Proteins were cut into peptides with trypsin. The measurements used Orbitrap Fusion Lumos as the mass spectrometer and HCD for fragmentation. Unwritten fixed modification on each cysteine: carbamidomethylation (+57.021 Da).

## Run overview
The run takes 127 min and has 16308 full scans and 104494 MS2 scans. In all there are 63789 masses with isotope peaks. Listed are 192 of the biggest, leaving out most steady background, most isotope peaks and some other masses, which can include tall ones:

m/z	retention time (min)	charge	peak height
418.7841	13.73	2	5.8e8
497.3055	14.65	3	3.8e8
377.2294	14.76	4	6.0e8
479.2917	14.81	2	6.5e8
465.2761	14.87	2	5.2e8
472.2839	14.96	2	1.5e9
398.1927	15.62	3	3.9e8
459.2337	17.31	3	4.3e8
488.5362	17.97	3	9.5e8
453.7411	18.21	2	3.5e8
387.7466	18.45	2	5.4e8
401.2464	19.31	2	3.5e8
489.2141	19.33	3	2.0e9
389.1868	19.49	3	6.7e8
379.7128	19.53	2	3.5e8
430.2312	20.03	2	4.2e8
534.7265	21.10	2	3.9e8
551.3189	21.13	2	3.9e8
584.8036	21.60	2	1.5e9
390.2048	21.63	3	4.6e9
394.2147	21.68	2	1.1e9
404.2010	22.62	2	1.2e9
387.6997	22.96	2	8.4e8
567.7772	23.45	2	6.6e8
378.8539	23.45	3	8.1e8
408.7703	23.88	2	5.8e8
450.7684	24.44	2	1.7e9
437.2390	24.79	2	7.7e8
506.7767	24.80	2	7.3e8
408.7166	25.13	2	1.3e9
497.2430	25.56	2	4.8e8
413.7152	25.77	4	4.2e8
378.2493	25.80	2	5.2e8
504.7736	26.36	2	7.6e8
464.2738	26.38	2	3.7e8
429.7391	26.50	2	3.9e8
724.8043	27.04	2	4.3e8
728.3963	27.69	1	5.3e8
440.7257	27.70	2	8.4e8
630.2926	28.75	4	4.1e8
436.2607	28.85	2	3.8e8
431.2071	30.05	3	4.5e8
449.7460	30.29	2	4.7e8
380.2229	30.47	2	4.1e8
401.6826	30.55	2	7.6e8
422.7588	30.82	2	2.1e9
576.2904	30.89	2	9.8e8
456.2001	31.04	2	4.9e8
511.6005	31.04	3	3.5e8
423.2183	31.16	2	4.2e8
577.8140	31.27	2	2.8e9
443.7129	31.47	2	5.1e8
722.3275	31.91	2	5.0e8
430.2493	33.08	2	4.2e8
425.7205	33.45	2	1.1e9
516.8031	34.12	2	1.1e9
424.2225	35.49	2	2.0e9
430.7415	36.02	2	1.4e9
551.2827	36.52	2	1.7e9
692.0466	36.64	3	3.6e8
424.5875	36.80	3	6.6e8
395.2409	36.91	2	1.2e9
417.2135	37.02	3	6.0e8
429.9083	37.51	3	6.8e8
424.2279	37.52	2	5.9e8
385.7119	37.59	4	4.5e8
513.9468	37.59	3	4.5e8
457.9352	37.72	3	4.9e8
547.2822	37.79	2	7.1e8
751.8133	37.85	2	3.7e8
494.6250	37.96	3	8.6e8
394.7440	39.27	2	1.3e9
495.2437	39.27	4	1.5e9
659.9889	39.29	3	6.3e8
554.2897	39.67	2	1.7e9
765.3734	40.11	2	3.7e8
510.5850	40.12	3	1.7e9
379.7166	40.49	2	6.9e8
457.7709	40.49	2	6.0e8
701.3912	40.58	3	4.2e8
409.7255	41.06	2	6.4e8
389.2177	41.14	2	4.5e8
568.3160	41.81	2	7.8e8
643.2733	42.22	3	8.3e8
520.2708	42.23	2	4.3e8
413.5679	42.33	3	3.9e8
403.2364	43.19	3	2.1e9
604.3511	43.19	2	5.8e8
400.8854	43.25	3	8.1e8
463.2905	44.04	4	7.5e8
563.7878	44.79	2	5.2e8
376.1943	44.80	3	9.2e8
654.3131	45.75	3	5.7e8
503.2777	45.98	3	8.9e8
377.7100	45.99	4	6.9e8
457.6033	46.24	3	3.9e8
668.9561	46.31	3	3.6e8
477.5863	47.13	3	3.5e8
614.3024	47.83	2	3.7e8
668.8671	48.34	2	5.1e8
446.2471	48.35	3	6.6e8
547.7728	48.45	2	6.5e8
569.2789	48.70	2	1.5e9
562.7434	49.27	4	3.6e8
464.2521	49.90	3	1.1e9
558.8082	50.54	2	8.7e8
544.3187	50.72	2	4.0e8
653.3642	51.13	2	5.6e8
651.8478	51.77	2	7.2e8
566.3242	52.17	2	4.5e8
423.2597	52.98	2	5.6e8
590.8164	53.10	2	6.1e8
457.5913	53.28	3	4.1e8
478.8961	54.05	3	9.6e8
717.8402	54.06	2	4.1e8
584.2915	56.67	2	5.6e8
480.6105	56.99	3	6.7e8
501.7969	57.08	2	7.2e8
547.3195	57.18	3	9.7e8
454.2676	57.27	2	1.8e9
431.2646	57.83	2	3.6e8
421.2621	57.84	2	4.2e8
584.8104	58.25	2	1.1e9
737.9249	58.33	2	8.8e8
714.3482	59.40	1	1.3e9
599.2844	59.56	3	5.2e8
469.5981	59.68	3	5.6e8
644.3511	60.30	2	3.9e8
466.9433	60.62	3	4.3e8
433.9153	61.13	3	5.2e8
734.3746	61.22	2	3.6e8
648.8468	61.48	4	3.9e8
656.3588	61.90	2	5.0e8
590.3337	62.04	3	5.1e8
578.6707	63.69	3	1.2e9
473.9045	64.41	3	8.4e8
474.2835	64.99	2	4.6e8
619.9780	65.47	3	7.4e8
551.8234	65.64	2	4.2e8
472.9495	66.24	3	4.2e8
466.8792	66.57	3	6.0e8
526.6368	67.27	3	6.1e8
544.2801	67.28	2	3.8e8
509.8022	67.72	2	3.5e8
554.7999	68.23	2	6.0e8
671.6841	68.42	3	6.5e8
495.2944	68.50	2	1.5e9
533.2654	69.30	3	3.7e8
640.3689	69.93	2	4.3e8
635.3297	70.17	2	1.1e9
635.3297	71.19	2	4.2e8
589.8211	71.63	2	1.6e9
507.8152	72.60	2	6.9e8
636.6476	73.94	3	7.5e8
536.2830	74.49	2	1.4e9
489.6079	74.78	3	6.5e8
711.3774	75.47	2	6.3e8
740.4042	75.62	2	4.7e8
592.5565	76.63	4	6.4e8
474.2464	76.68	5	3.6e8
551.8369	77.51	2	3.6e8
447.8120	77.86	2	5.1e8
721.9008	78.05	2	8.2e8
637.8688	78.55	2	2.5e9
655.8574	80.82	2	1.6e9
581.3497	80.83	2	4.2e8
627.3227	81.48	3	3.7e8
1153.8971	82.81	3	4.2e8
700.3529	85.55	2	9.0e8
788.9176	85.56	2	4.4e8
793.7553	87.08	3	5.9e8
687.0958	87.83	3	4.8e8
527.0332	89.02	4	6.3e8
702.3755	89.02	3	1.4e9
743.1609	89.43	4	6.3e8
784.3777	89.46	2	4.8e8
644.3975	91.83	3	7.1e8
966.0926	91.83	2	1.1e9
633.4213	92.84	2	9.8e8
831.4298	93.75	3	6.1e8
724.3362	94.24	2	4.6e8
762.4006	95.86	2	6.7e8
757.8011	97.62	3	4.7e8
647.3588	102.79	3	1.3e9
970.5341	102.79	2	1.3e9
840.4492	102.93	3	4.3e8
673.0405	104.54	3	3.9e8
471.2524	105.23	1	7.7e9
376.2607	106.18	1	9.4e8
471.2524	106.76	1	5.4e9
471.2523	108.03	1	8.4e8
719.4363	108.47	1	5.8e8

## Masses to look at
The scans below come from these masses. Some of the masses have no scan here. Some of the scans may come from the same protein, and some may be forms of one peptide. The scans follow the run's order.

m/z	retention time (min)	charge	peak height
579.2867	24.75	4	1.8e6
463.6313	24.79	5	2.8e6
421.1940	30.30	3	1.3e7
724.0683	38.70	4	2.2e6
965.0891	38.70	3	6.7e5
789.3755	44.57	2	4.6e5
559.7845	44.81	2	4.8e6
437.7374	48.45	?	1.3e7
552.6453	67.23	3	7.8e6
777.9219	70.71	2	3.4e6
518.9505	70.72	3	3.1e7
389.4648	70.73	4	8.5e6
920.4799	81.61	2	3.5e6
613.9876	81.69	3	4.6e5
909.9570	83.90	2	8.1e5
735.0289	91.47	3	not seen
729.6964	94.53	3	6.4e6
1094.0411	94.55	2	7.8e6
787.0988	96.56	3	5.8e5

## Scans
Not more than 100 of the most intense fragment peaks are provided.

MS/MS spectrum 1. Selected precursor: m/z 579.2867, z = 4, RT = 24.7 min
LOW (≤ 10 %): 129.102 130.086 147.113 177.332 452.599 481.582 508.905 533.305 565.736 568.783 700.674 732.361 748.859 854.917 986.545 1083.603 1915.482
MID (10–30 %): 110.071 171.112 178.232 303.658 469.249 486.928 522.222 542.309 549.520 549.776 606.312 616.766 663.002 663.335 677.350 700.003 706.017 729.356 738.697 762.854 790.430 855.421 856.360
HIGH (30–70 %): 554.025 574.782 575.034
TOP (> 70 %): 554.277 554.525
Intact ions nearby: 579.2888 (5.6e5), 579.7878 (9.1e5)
Possible identities:
1. TPECRPDCKSPPVIAHGQHK	0.99
Annotated peaks: [(110.071, "H immonium"), (129.102, "y1-18"), (130.086, "y1-17"), (147.113, "y1"), (171.112, "a2"), (303.658, "y5^2+"), (469.249, "y4"), (486.928, "y13^3+"), (508.905, "b13^3+"), (542.309, "y10^2+"), (554.025, "y19^4+"), (554.277, "y19^4+ iso1"), (554.525, "y19^4+ iso2"), (574.782, "prec-18^4+"), (575.034, "prec-17^4+"), (606.312, "y5"), (663.002, "y17^3+"), (663.335, "y17^3+ iso1"), (677.350, "y6"), (706.017, "y18^3+"), (762.854, "b13^2+"), (790.430, "y7"), (854.917, "b15^2+"), (855.421, "b15^2+ iso1"), (856.360, "b7"), (986.545, "y9"), (1083.603, "y10")]

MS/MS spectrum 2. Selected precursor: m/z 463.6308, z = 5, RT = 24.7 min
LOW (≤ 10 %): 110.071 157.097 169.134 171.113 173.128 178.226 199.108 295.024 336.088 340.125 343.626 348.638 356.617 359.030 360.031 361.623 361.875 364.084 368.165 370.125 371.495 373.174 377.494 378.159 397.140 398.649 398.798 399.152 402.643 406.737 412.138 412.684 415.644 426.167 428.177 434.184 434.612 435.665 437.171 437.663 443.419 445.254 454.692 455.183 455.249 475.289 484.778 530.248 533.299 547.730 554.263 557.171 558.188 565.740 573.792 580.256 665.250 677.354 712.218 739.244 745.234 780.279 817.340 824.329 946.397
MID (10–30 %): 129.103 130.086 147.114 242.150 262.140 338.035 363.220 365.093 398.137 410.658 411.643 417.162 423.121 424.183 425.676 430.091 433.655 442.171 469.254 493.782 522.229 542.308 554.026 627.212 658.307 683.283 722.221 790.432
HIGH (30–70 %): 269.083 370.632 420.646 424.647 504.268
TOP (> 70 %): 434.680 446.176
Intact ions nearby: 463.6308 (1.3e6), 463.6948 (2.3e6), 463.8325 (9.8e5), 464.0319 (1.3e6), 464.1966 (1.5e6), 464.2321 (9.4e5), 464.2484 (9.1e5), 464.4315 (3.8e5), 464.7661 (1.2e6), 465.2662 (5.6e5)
The same neutral mass as scan 1, in a different charge state and at about the same time. Shared peaks include that scan's y1, y4, y6, y7 and y10^2+.
Possible identities:
1. TPECRPDCKSPPVIAHGQHK	0.90
Annotated peaks: [(110.071, "H immonium"), (129.103, "y1-18"), (130.086, "y1-17"), (147.114, "y1"), (171.113, "a2"), (199.108, "b2"), (361.875, "y10^3+"), (443.419, "y19^5+"), (445.254, "y8^2+"), (469.254, "y4"), (493.782, "y9^2+"), (542.308, "y10^2+"), (677.354, "y6"), (790.432, "y7")]

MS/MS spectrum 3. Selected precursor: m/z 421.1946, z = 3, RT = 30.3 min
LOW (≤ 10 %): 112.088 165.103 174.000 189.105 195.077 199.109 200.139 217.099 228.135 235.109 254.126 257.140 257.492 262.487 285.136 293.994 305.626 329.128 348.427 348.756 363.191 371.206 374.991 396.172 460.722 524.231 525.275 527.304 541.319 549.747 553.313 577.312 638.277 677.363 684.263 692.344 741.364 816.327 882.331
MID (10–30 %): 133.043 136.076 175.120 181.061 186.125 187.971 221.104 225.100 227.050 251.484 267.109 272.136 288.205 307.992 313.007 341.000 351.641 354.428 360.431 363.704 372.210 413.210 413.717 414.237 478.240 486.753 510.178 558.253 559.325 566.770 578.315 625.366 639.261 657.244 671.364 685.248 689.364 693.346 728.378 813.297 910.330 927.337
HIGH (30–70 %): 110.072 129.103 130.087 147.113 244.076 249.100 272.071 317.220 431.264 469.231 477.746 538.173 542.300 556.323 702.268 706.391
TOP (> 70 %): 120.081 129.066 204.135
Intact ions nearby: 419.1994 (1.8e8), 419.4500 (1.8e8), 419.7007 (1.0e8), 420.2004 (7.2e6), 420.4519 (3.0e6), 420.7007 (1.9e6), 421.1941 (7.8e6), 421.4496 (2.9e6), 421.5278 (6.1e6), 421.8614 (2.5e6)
Possible identities:
1. ECEHFQNLGK	0.99
Annotated peaks: [(110.072, "H immonium"), (120.081, "F immonium"), (129.103, "y1-18"), (130.087, "y1-17"), (133.043, "C(cam) immonium"), (147.113, "y1"), (186.125, "y2-18"), (200.139, "NL-28 internal"), (204.135, "y2"), (228.135, "NL internal"), (249.100, "EH-18 internal"), (257.140, "HF-28 internal"), (267.109, "EH internal"), (272.071, "b2-18"), (285.136, "HF internal"), (317.220, "y3"), (413.717, "y7-17^2+"), (414.237, "y4-17"), (431.264, "y4"), (477.746, "y8-18^2+"), (478.240, "y8-17^2+"), (486.753, "y8^2+"), (538.173, "b4-18"), (542.300, "y5-17"), (558.253, "y9-17^2+"), (559.325, "y5"), (566.770, "y9^2+"), (685.248, "b5-18"), (689.364, "y6-17"), (706.391, "y6"), (813.297, "b6-18"), (927.337, "b7-18")]

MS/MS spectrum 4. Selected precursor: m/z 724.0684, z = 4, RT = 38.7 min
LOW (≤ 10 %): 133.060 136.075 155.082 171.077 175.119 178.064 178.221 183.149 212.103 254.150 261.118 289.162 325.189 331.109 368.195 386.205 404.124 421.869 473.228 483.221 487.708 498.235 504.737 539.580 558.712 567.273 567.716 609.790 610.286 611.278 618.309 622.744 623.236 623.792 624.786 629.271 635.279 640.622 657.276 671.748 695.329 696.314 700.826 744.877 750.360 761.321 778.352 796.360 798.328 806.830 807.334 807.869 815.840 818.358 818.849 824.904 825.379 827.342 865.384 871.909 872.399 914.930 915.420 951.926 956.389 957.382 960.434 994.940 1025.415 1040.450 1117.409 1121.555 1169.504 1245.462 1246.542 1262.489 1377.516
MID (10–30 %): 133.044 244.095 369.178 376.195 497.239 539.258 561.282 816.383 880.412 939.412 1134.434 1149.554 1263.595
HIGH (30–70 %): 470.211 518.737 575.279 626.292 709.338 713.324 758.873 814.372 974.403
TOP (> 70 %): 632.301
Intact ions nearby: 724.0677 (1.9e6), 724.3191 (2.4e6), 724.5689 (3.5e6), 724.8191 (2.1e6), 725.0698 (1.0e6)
Possible identities:
1. CIRHEENPINPGVDQCCTSSYSNR	0.99
Annotated peaks: [(133.044, "a1"), (136.075, "Y immonium"), (155.082, "PG internal"), (175.119, "y1"), (212.103, "NP internal"), (244.095, "EN internal"), (254.150, "PGV internal"), (289.162, "y2"), (325.189, "NPI internal"), (368.195, "NPGV internal"), (369.178, "PGVD internal"), (376.195, "y3"), (404.124, "DQC internal"), (421.869, "b10^3+"), (470.211, "b7^2+"), (473.228, "b12^3+"), (487.708, "y8^2+"), (497.239, "PGVDQ internal"), (518.737, "b8^2+"), (539.258, "y4"), (558.712, "y9-18^2+"), (567.716, "y9^2+"), (575.279, "b9^2+"), (622.744, "y10-18^2+"), (623.236, "y10-17^2+"), (623.792, "b10-17^2+"), (626.292, "y5"), (632.301, "b10^2+"), (640.622, "b16^3+"), (700.826, "b12-17^2+"), (709.338, "b12^2+"), (713.324, "y6"), (750.360, "b13-17^2+"), (758.873, "b13^2+"), (796.360, "y7-18"), (806.830, "y14-18^2+"), (807.334, "y14-18^2+ iso1"), (807.869, "b14-17^2+"), (814.372, "y7"), (815.840, "y14^2+"), (816.383, "b14^2+"), (825.379, "b6"), (871.909, "b15-17^2+"), (880.412, "b15^2+"), (939.412, "b7"), (951.926, "b16-17^2+"), (956.389, "y8-18"), (957.382, "y8-17"), (960.434, "b16^2+"), (974.403, "y8"), (1040.450, "b17^2+"), (1117.409, "y9-17"), (1121.555, "a9"), (1134.434, "y9"), (1149.554, "b9"), (1169.504, "b20-17^2+"), (1245.462, "y10-17"), (1262.489, "y10"), (1263.595, "b10"), (1377.516, "y11")]

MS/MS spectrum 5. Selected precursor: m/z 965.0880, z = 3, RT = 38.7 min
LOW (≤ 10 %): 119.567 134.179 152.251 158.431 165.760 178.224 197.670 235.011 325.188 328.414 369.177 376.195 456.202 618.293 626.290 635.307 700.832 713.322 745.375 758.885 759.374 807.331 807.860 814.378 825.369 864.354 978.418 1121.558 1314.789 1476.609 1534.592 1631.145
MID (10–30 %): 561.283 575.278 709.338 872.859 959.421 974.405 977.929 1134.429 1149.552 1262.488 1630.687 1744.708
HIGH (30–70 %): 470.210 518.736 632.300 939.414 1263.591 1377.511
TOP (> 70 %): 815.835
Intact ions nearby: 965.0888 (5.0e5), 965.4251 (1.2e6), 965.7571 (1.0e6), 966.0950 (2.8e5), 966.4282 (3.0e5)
The same neutral mass as scan 4, at another charge and at about the same time. Shared peaks include that scan's y5, y6, y7, y8, y9, y10, y11 and y14^2+.
Possible identities:
1. CIRHEENPINPGVDQCCTSSYSNR	0.99
Annotated peaks: [(325.188, "NPI internal"), (369.177, "PGVD internal"), (376.195, "y3"), (470.210, "b7^2+"), (518.736, "b8^2+"), (575.278, "b9^2+"), (626.290, "y5"), (632.300, "b10^2+"), (700.832, "b12-17^2+"), (709.338, "b12^2+"), (713.322, "y6"), (807.331, "y14-17^2+"), (814.378, "y7"), (815.835, "y14^2+"), (825.369, "b6"), (864.354, "y15-17^2+"), (872.859, "y15^2+"), (939.414, "b7"), (959.421, "prec-17^3+"), (974.405, "y8"), (977.929, "y17^2+"), (1121.558, "a9"), (1134.429, "y9"), (1149.552, "b9"), (1262.488, "y10"), (1263.591, "b10"), (1377.511, "y11"), (1744.708, "y15")]

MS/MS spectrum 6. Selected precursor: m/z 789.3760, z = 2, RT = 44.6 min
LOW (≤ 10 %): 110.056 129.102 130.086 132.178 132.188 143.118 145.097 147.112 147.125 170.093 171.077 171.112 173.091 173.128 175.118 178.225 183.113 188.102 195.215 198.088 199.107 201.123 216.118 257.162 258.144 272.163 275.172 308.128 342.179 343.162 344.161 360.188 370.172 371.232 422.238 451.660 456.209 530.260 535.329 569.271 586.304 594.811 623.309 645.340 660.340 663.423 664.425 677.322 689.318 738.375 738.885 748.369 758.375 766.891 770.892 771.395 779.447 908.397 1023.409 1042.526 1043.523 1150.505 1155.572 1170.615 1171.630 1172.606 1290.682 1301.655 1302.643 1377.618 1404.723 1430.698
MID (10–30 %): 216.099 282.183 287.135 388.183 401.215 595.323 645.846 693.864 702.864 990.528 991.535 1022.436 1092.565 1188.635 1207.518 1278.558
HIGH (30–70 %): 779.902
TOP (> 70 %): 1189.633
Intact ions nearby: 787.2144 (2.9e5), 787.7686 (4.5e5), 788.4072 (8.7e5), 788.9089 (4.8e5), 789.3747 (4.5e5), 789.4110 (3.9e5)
Possible identities:
1. VTVAGQNCAFEPER	0.99
Annotated peaks: [(173.128, "a2"), (175.118, "y1"), (183.113, "b2-18"), (201.123, "b2"), (272.163, "TVA internal"), (282.183, "b3-18"), (287.135, "y2-17"), (371.232, "b4"), (401.215, "y3"), (530.260, "y4"), (677.322, "y5"), (689.318, "y12^2+"), (748.369, "y6"), (908.397, "y7"), (1022.436, "y8"), (1150.505, "y9"), (1207.518, "y10"), (1278.558, "y11"), (1377.618, "y12")]
Likely also present: TANTPTPDDKLFQK, 2+, precursor 788.41. Ions: y1 147.112, b2 173.091, y2 275.172, b4 388.183, y3 422.238, y4 535.329, y5 663.423, y8 990.528, y10 1188.635

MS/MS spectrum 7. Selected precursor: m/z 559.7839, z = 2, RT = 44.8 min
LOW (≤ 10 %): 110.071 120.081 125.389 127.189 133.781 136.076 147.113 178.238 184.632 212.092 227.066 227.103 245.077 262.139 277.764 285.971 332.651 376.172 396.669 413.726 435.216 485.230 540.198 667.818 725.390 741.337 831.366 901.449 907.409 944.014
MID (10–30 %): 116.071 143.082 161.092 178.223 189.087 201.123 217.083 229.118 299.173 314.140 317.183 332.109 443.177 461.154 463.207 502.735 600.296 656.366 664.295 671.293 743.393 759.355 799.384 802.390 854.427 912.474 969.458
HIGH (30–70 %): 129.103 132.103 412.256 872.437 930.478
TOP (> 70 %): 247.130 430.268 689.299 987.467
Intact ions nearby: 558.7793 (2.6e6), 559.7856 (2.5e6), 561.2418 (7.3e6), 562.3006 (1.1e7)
Possible identities:
1. STKIPESEDL	0.99
Annotated peaks: [(132.103, "y1"), (161.092, "a2"), (189.087, "b2"), (217.083, "ES internal"), (227.066, "ED-18 internal"), (227.103, "PE internal"), (229.118, "y2-18"), (245.077, "ED internal"), (247.130, "y2"), (299.173, "b3-18"), (317.183, "b3"), (332.109, "SED internal"), (376.172, "y3"), (412.256, "b4-18"), (430.268, "b4"), (443.177, "PESE internal"), (461.154, "ESED internal"), (463.207, "y4"), (485.230, "b9-18^2+"), (656.366, "b6"), (671.293, "y6-18"), (689.299, "y6"), (725.390, "b7-18"), (743.393, "b7"), (802.390, "y7"), (854.427, "b8-18"), (872.437, "b8"), (912.474, "y8-18"), (930.478, "y8"), (969.458, "b9-18"), (987.467, "b9")]

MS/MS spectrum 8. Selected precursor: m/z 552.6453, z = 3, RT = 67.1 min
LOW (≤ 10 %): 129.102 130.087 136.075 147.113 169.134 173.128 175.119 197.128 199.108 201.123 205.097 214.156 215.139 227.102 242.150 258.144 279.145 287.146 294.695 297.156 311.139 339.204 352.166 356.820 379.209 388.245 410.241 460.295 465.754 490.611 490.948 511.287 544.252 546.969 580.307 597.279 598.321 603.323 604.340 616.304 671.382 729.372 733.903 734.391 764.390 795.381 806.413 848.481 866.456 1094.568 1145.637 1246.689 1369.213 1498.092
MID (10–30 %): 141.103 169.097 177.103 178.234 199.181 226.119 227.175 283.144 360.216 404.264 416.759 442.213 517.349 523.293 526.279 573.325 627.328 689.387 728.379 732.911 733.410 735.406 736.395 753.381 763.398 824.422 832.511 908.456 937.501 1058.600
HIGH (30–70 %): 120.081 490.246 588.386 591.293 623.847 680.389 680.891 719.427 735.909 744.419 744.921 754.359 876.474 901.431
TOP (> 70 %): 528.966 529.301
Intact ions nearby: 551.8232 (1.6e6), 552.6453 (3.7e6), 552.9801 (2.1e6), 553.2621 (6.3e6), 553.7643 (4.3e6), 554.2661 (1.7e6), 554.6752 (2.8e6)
Possible identities:
1. APQLTSPELMALTRK	0.99
Annotated peaks: [(129.102, "y1-18"), (130.087, "y1-17"), (141.103, "a2"), (147.113, "y1"), (169.097, "b2"), (279.145, "b3-18"), (294.695, "y5^2+"), (297.156, "b3"), (339.204, "PQL internal"), (360.216, "y6^2+"), (404.264, "y3"), (410.241, "b4"), (416.759, "y7^2+"), (511.287, "b5"), (517.349, "y4"), (528.966, "y14^3+"), (529.301, "y14^3+ iso1"), (546.969, "prec-17^3+"), (573.325, "y10^2+"), (580.307, "b6-18"), (588.386, "y5"), (598.321, "b6"), (623.847, "y11^2+"), (671.382, "y12-18^2+"), (680.389, "y12^2+"), (680.891, "y12^2+ iso1"), (719.427, "y6"), (735.406, "y13-18^2+"), (735.909, "y13-17^2+"), (744.419, "y13^2+"), (744.921, "y13^2+ iso1"), (806.413, "b8-18"), (824.422, "b8"), (832.511, "y7"), (937.501, "b9"), (1058.600, "y9"), (1145.637, "y10"), (1246.689, "y11")]

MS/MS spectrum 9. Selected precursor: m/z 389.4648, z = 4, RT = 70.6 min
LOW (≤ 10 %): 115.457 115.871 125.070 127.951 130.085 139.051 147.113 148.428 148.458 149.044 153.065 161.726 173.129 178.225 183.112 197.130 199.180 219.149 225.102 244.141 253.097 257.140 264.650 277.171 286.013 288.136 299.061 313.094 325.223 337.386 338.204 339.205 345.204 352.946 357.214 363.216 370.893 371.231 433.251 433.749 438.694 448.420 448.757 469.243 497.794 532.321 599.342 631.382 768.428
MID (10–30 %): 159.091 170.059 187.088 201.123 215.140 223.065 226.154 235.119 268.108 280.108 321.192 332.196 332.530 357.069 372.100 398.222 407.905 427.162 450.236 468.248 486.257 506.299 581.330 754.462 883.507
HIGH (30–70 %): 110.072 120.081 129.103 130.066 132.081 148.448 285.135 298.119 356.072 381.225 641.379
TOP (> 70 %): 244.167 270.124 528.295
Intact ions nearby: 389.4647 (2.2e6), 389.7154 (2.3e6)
Possible identities:
1. EWEVKEILFHPK	0.99
Annotated peaks: [(110.072, "H immonium"), (120.081, "F immonium"), (129.103, "y1-18"), (130.085, "y1-17"), (147.113, "y1"), (159.091, "W immonium"), (226.154, "y2-18"), (244.167, "y2"), (264.650, "y4^2+"), (288.136, "a2"), (298.119, "b2-18"), (321.192, "y5^2+"), (339.205, "EVK-18 internal"), (357.214, "EVK internal"), (363.216, "y3-18"), (370.893, "y9^3+"), (371.231, "KEI internal"), (381.225, "y3"), (398.222, "LFH internal"), (427.162, "b3-18"), (433.251, "y7-18^2+"), (433.749, "y7-17^2+"), (486.257, "EVKE internal"), (497.794, "y8-17^2+"), (506.299, "y8^2+"), (528.295, "y4"), (641.379, "y5"), (754.462, "y6"), (883.507, "y7")]

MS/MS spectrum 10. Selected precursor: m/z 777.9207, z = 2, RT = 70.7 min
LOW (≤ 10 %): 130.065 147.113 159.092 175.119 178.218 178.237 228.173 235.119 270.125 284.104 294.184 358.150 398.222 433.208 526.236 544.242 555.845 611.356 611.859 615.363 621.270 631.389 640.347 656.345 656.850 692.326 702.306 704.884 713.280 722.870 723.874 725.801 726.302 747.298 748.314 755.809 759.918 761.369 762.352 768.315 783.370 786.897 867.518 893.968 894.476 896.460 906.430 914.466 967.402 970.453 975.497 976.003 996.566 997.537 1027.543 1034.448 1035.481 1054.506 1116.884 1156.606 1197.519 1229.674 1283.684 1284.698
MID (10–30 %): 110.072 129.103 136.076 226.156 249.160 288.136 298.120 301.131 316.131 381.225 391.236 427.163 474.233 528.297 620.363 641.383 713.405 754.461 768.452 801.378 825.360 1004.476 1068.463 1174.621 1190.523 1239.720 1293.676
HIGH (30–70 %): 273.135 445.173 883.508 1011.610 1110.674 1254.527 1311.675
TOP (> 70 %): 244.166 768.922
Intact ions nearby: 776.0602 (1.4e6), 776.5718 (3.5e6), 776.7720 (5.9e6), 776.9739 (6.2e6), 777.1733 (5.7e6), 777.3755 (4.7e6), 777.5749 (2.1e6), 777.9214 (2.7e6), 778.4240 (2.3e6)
The same neutral mass as scan 9, in a different charge state and at about the same time. Recurring here: scan 9's y1, y2, y3, y4, y5, y6 and y7.
Possible identities:
1. EWEVKEILFHPK	0.99
Annotated peaks: [(110.072, "H immonium"), (129.103, "y1-18"), (147.113, "y1"), (159.092, "W immonium"), (226.156, "y2-18"), (228.173, "VK internal"), (235.119, "HP internal"), (244.166, "y2"), (288.136, "a2"), (298.120, "b2-18"), (316.131, "b2"), (381.225, "y3"), (398.222, "LFH internal"), (427.163, "b3-18"), (445.173, "b3"), (526.236, "b4-18"), (528.297, "y4"), (544.242, "b4"), (555.845, "y9^2+"), (611.356, "y10-18^2+"), (611.859, "y10-17^2+"), (620.363, "y10^2+"), (641.383, "y5"), (656.345, "b10^2+"), (656.850, "b10^2+ iso1"), (704.884, "y11-17^2+"), (713.405, "y11^2+"), (754.461, "y6"), (768.922, "prec-18^2+"), (783.370, "b6-18"), (801.378, "b6"), (883.508, "y7"), (896.460, "b7-18"), (914.466, "b7"), (1011.610, "y8"), (1027.543, "b8"), (1110.674, "y9"), (1156.606, "b9-18"), (1174.621, "b9"), (1239.720, "y10"), (1283.684, "a10"), (1284.698, "a10 iso1"), (1293.676, "b10-18"), (1311.675, "b10")]

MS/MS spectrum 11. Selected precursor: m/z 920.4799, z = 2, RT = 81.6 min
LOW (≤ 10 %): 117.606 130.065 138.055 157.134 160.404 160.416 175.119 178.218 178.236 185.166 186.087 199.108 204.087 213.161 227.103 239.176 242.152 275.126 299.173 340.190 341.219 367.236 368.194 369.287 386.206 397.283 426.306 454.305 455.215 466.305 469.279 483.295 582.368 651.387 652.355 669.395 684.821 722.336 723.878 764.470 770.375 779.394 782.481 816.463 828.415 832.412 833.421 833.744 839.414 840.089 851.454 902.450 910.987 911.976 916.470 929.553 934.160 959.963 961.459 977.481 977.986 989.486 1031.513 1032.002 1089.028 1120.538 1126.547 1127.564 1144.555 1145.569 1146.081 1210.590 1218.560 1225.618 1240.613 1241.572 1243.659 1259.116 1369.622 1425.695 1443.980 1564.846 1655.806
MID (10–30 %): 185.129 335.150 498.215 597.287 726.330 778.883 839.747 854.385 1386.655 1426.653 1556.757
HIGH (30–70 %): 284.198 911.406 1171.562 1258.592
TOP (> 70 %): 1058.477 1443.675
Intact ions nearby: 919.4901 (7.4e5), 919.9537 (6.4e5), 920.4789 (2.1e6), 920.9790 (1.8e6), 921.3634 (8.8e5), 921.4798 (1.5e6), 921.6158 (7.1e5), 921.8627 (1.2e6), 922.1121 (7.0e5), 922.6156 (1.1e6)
Possible identities:
1. IAVIGQSLFGQEVYCR	0.99
Annotated peaks: [(157.134, "a2"), (175.119, "y1"), (185.129, "b2"), (185.166, "VI-28 internal"), (186.087, "GQ internal"), (213.161, "VI internal"), (284.198, "b3"), (299.173, "IGQ internal"), (335.150, "y2"), (341.219, "AVIG internal"), (369.287, "a4"), (386.206, "IGQS internal"), (397.283, "b4"), (426.306, "a5"), (454.305, "b5"), (498.215, "y3"), (582.368, "b6"), (597.287, "y4"), (651.387, "b7-18"), (669.395, "b7"), (684.821, "y11-18^2+"), (722.336, "y12^2+"), (726.330, "y5"), (764.470, "b8-18"), (770.375, "y13-17^2+"), (778.883, "y13^2+"), (782.481, "b8"), (828.415, "y14^2+"), (854.385, "y6"), (911.406, "y7"), (929.553, "b9"), (1058.477, "y8"), (1171.562, "y9"), (1241.572, "y10-17"), (1258.592, "y10"), (1369.622, "y11-17"), (1386.655, "y11"), (1426.653, "y12-17"), (1443.675, "y12"), (1556.757, "y13")]

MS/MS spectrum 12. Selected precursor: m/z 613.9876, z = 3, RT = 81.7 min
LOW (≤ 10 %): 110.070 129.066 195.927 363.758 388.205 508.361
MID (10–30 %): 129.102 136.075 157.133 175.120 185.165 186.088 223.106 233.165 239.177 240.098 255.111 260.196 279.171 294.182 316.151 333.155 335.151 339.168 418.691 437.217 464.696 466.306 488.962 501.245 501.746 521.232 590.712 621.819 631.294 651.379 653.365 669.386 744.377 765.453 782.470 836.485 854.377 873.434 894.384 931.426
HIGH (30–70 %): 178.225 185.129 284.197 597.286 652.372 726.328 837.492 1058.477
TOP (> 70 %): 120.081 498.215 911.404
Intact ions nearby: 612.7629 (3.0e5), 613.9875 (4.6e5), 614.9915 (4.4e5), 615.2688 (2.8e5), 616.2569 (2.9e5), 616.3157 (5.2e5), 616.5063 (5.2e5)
The same neutral mass as scan 11, at another charge and at about the same time. Shared peaks include that scan's y1, y2, y3, y4, y5, y6, y7 and y8.
Possible identities:
1. IAVIGQSLFGQEVYCR	0.99
Annotated peaks: [(120.081, "F immonium"), (136.075, "Y immonium"), (157.133, "a2"), (175.120, "y1"), (185.129, "b2"), (186.088, "GQ internal"), (284.197, "b3"), (333.155, "FGQ internal"), (335.151, "y2"), (418.691, "y6-18^2+"), (498.215, "y3"), (521.232, "y8-17^2+"), (597.286, "y4"), (651.379, "b7-18"), (652.372, "b7-17"), (669.386, "b7"), (726.328, "y5"), (765.453, "b8-17"), (782.470, "b8"), (854.377, "y6"), (894.384, "y7-17"), (911.404, "y7"), (1058.477, "y8")]

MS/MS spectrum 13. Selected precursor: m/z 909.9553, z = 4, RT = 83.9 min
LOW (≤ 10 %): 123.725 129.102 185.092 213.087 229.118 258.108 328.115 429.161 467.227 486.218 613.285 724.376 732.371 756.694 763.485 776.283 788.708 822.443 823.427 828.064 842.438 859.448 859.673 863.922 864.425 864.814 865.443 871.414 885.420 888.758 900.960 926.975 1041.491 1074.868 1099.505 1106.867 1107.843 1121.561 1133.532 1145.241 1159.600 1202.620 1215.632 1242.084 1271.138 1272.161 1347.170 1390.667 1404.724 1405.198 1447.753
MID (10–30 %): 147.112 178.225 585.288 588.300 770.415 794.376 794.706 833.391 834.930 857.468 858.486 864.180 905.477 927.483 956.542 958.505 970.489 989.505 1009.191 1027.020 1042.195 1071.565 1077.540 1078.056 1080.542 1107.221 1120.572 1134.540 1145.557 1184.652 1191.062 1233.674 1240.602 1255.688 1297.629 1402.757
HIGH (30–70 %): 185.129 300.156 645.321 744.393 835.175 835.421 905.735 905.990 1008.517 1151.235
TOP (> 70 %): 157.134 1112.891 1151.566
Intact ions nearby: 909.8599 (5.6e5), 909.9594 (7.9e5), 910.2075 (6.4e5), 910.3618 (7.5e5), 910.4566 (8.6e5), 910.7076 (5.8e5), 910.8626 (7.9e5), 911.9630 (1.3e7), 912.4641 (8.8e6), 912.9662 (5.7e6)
Possible identities:
1. ALDPDTGPNTLHSYTLSPSEHFALDVIVGPDQTK at M+1	0.98
Annotated peaks: [(129.102, "y1-18"), (147.112, "y1"), (157.134, "a2"), (185.092, "SP internal"), (185.129, "b2"), (213.087, "DP internal"), (229.118, "LD internal"), (300.156, "b3"), (328.115, "DPD internal"), (429.161, "DPDT internal"), (585.288, "a6"), (588.300, "y5"), (613.285, "b6"), (645.321, "y6"), (744.393, "y7"), (770.415, "y14^2+"), (794.376, "b22^3+"), (794.706, "b22^3+ iso1"), (834.930, "y15^2+"), (857.468, "y8"), (926.975, "y17^2+"), (927.483, "y17^2+ iso1"), (956.542, "y9"), (970.489, "y18^2+"), (989.505, "y27^3+"), (1008.517, "y28^3+"), (1027.020, "y19^2+"), (1042.195, "y29^3+"), (1071.565, "y10"), (1077.540, "y20^2+"), (1080.542, "y30^3+"), (1112.891, "y31^3+"), (1151.235, "y32^3+"), (1151.566, "y32^3+ iso1"), (1184.652, "y11"), (1191.062, "b22^2+"), (1202.620, "y22^2+"), (1255.688, "y12"), (1271.138, "y23^2+"), (1402.757, "y13")]

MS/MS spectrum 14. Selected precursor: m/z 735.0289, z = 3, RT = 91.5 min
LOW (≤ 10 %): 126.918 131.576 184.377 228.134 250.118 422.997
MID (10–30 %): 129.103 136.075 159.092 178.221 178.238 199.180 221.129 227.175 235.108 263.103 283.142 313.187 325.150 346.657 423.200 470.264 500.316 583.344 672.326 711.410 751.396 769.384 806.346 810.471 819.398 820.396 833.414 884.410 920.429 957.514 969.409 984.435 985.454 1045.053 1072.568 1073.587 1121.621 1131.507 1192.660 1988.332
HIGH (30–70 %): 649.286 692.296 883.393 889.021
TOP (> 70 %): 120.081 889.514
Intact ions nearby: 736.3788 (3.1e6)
Possible identities:
1. ILENIQVFDFTFSPEEM[Oxidation]K	0.99
Annotated peaks: [(120.081, "F immonium"), (129.103, "y1-18"), (199.180, "a2"), (227.175, "b2"), (325.150, "y5^2+"), (470.264, "b4"), (583.344, "b5"), (649.286, "y5"), (672.326, "y6-64"), (711.410, "b6"), (810.471, "b7"), (883.393, "y7"), (984.435, "y8"), (1072.568, "b9"), (1131.507, "y9")]

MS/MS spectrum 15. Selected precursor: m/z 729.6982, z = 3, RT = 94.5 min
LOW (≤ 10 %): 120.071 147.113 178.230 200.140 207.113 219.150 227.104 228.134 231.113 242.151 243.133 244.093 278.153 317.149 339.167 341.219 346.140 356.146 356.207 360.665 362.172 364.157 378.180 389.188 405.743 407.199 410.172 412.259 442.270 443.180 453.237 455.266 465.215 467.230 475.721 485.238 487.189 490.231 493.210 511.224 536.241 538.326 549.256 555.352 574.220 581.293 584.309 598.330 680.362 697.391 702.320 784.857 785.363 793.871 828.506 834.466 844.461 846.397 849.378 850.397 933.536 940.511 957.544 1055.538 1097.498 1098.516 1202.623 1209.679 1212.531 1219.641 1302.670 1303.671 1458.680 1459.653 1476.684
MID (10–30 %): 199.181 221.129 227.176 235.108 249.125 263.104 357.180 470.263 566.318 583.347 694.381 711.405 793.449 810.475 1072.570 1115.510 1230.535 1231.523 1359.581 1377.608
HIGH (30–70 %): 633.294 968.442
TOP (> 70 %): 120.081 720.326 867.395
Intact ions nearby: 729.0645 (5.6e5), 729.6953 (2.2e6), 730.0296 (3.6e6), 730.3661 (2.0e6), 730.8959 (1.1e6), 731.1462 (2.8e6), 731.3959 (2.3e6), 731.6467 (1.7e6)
Compared with scan 14, this peptide measures about 15.99 Da lighter. The peaks in common include that scan's b2, b4, b5, b6, b7 and b9. Shifted by that mass, divided by the ion's charge: that scan's y5 to 633.294, y5^2+ to 317.149, y7 to 867.395, y8 to 968.442, y9 to 1115.510.
Possible identities:
1. ILENIQVFDFTFSPEEMK	0.99
Annotated peaks: [(120.081, "F immonium"), (147.113, "y1"), (199.181, "a2"), (200.140, "NI-28 internal"), (207.113, "FS-28 internal"), (221.129, "FT-28 internal"), (227.104, "PE internal"), (227.176, "b2"), (228.134, "NI internal"), (231.113, "FT-18 internal"), (235.108, "FS internal"), (242.151, "IQ internal"), (243.133, "LE internal"), (244.093, "EN internal"), (249.125, "FT internal"), (263.104, "FD internal"), (278.153, "y2"), (317.149, "y5^2+"), (339.167, "LEN-18 internal"), (341.219, "IQV internal"), (356.146, "PEE internal"), (357.180, "LEN internal"), (360.665, "y6^2+"), (362.172, "VFD internal"), (389.188, "y3-18"), (407.199, "y3"), (410.172, "FDF internal"), (442.270, "a4"), (443.180, "SPEE internal"), (453.237, "b4-17"), (455.266, "NIQV internal"), (470.263, "b4"), (475.721, "y8-18^2+"), (485.238, "ENIQ internal"), (487.189, "PEEM internal"), (490.231, "QVFD internal"), (511.224, "FDFT internal"), (536.241, "y4"), (549.256, "y9-18^2+"), (555.352, "a5"), (566.318, "b5-17"), (583.347, "b5"), (633.294, "y5"), (694.381, "b6-17"), (702.320, "y6-18"), (711.405, "b6"), (720.326, "y6"), (793.449, "b7-17"), (793.871, "y13-18^2+"), (810.475, "b7"), (849.378, "y7-18"), (867.395, "y7"), (940.511, "b8-17"), (957.544, "b8"), (968.442, "y8"), (1055.538, "b9-17"), (1072.570, "b9"), (1097.498, "y9-18"), (1115.510, "y9"), (1202.623, "b10-17"), (1212.531, "y10-18"), (1219.641, "b10"), (1230.535, "y10"), (1302.670, "b11-18"), (1303.671, "b11-17"), (1377.608, "y11"), (1459.653, "y12-17"), (1476.684, "y12")]

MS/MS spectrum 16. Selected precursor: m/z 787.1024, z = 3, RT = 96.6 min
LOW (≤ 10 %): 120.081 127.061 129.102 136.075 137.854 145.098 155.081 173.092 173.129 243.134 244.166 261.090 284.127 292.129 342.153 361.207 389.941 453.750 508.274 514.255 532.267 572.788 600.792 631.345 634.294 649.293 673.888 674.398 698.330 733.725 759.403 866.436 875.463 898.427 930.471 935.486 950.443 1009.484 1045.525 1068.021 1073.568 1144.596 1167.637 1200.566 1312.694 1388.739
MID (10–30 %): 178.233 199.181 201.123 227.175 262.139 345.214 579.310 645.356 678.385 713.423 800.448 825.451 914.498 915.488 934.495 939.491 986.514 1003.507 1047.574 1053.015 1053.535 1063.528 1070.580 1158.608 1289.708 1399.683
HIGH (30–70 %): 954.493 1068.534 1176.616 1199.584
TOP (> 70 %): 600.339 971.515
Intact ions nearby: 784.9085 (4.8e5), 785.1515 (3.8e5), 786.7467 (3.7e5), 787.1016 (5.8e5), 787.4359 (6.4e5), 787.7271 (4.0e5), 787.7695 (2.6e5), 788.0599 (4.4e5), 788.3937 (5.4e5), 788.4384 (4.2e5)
Possible identities:
1. ILTSLDQYLELVGNSLPGTTPK	0.99
Annotated peaks: [(129.102, "y1-18"), (136.075, "Y immonium"), (155.081, "PG internal"), (173.129, "SL-28 internal"), (199.181, "a2"), (201.123, "SL internal"), (227.175, "b2"), (243.134, "LE internal"), (244.166, "y2"), (292.129, "QY internal"), (345.214, "y3"), (600.339, "y6"), (713.423, "y7"), (800.448, "y8"), (914.498, "y9"), (934.495, "b8"), (954.493, "y10-17"), (971.515, "y10"), (1047.574, "b9"), (1070.580, "y11"), (1158.608, "b10-18"), (1176.616, "b10"), (1289.708, "b11"), (1312.694, "y13")]

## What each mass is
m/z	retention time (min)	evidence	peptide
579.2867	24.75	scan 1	TPECRPDCKSPPVIAHGQHK
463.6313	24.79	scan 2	TPECRPDCKSPPVIAHGQHK
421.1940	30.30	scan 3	ECEHFQNLGK
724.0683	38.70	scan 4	CIRHEENPINPGVDQCCTSSYSNR
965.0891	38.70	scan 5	CIRHEENPINPGVDQCCTSSYSNR
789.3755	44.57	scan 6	VTVAGQNCAFEPER
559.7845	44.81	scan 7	STKIPESEDL
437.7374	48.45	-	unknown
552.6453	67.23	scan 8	APQLTSPELMALTRK
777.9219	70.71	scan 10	EWEVKEILFHPK
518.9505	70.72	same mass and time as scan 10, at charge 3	EWEVKEILFHPK
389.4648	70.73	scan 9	EWEVKEILFHPK
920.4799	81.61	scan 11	IAVIGQSLFGQEVYCR
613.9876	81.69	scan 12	IAVIGQSLFGQEVYCR
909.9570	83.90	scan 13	ALDPDTGPNTLHSYTLSPSEHFALDVIVGPDQTK at M+1
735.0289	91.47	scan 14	ILENIQVFDFTFSPEEM[Oxidation]K
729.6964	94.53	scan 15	ILENIQVFDFTFSPEEMK
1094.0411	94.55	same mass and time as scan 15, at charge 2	ILENIQVFDFTFSPEEMK
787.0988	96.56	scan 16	ILTSLDQYLELVGNSLPGTTPK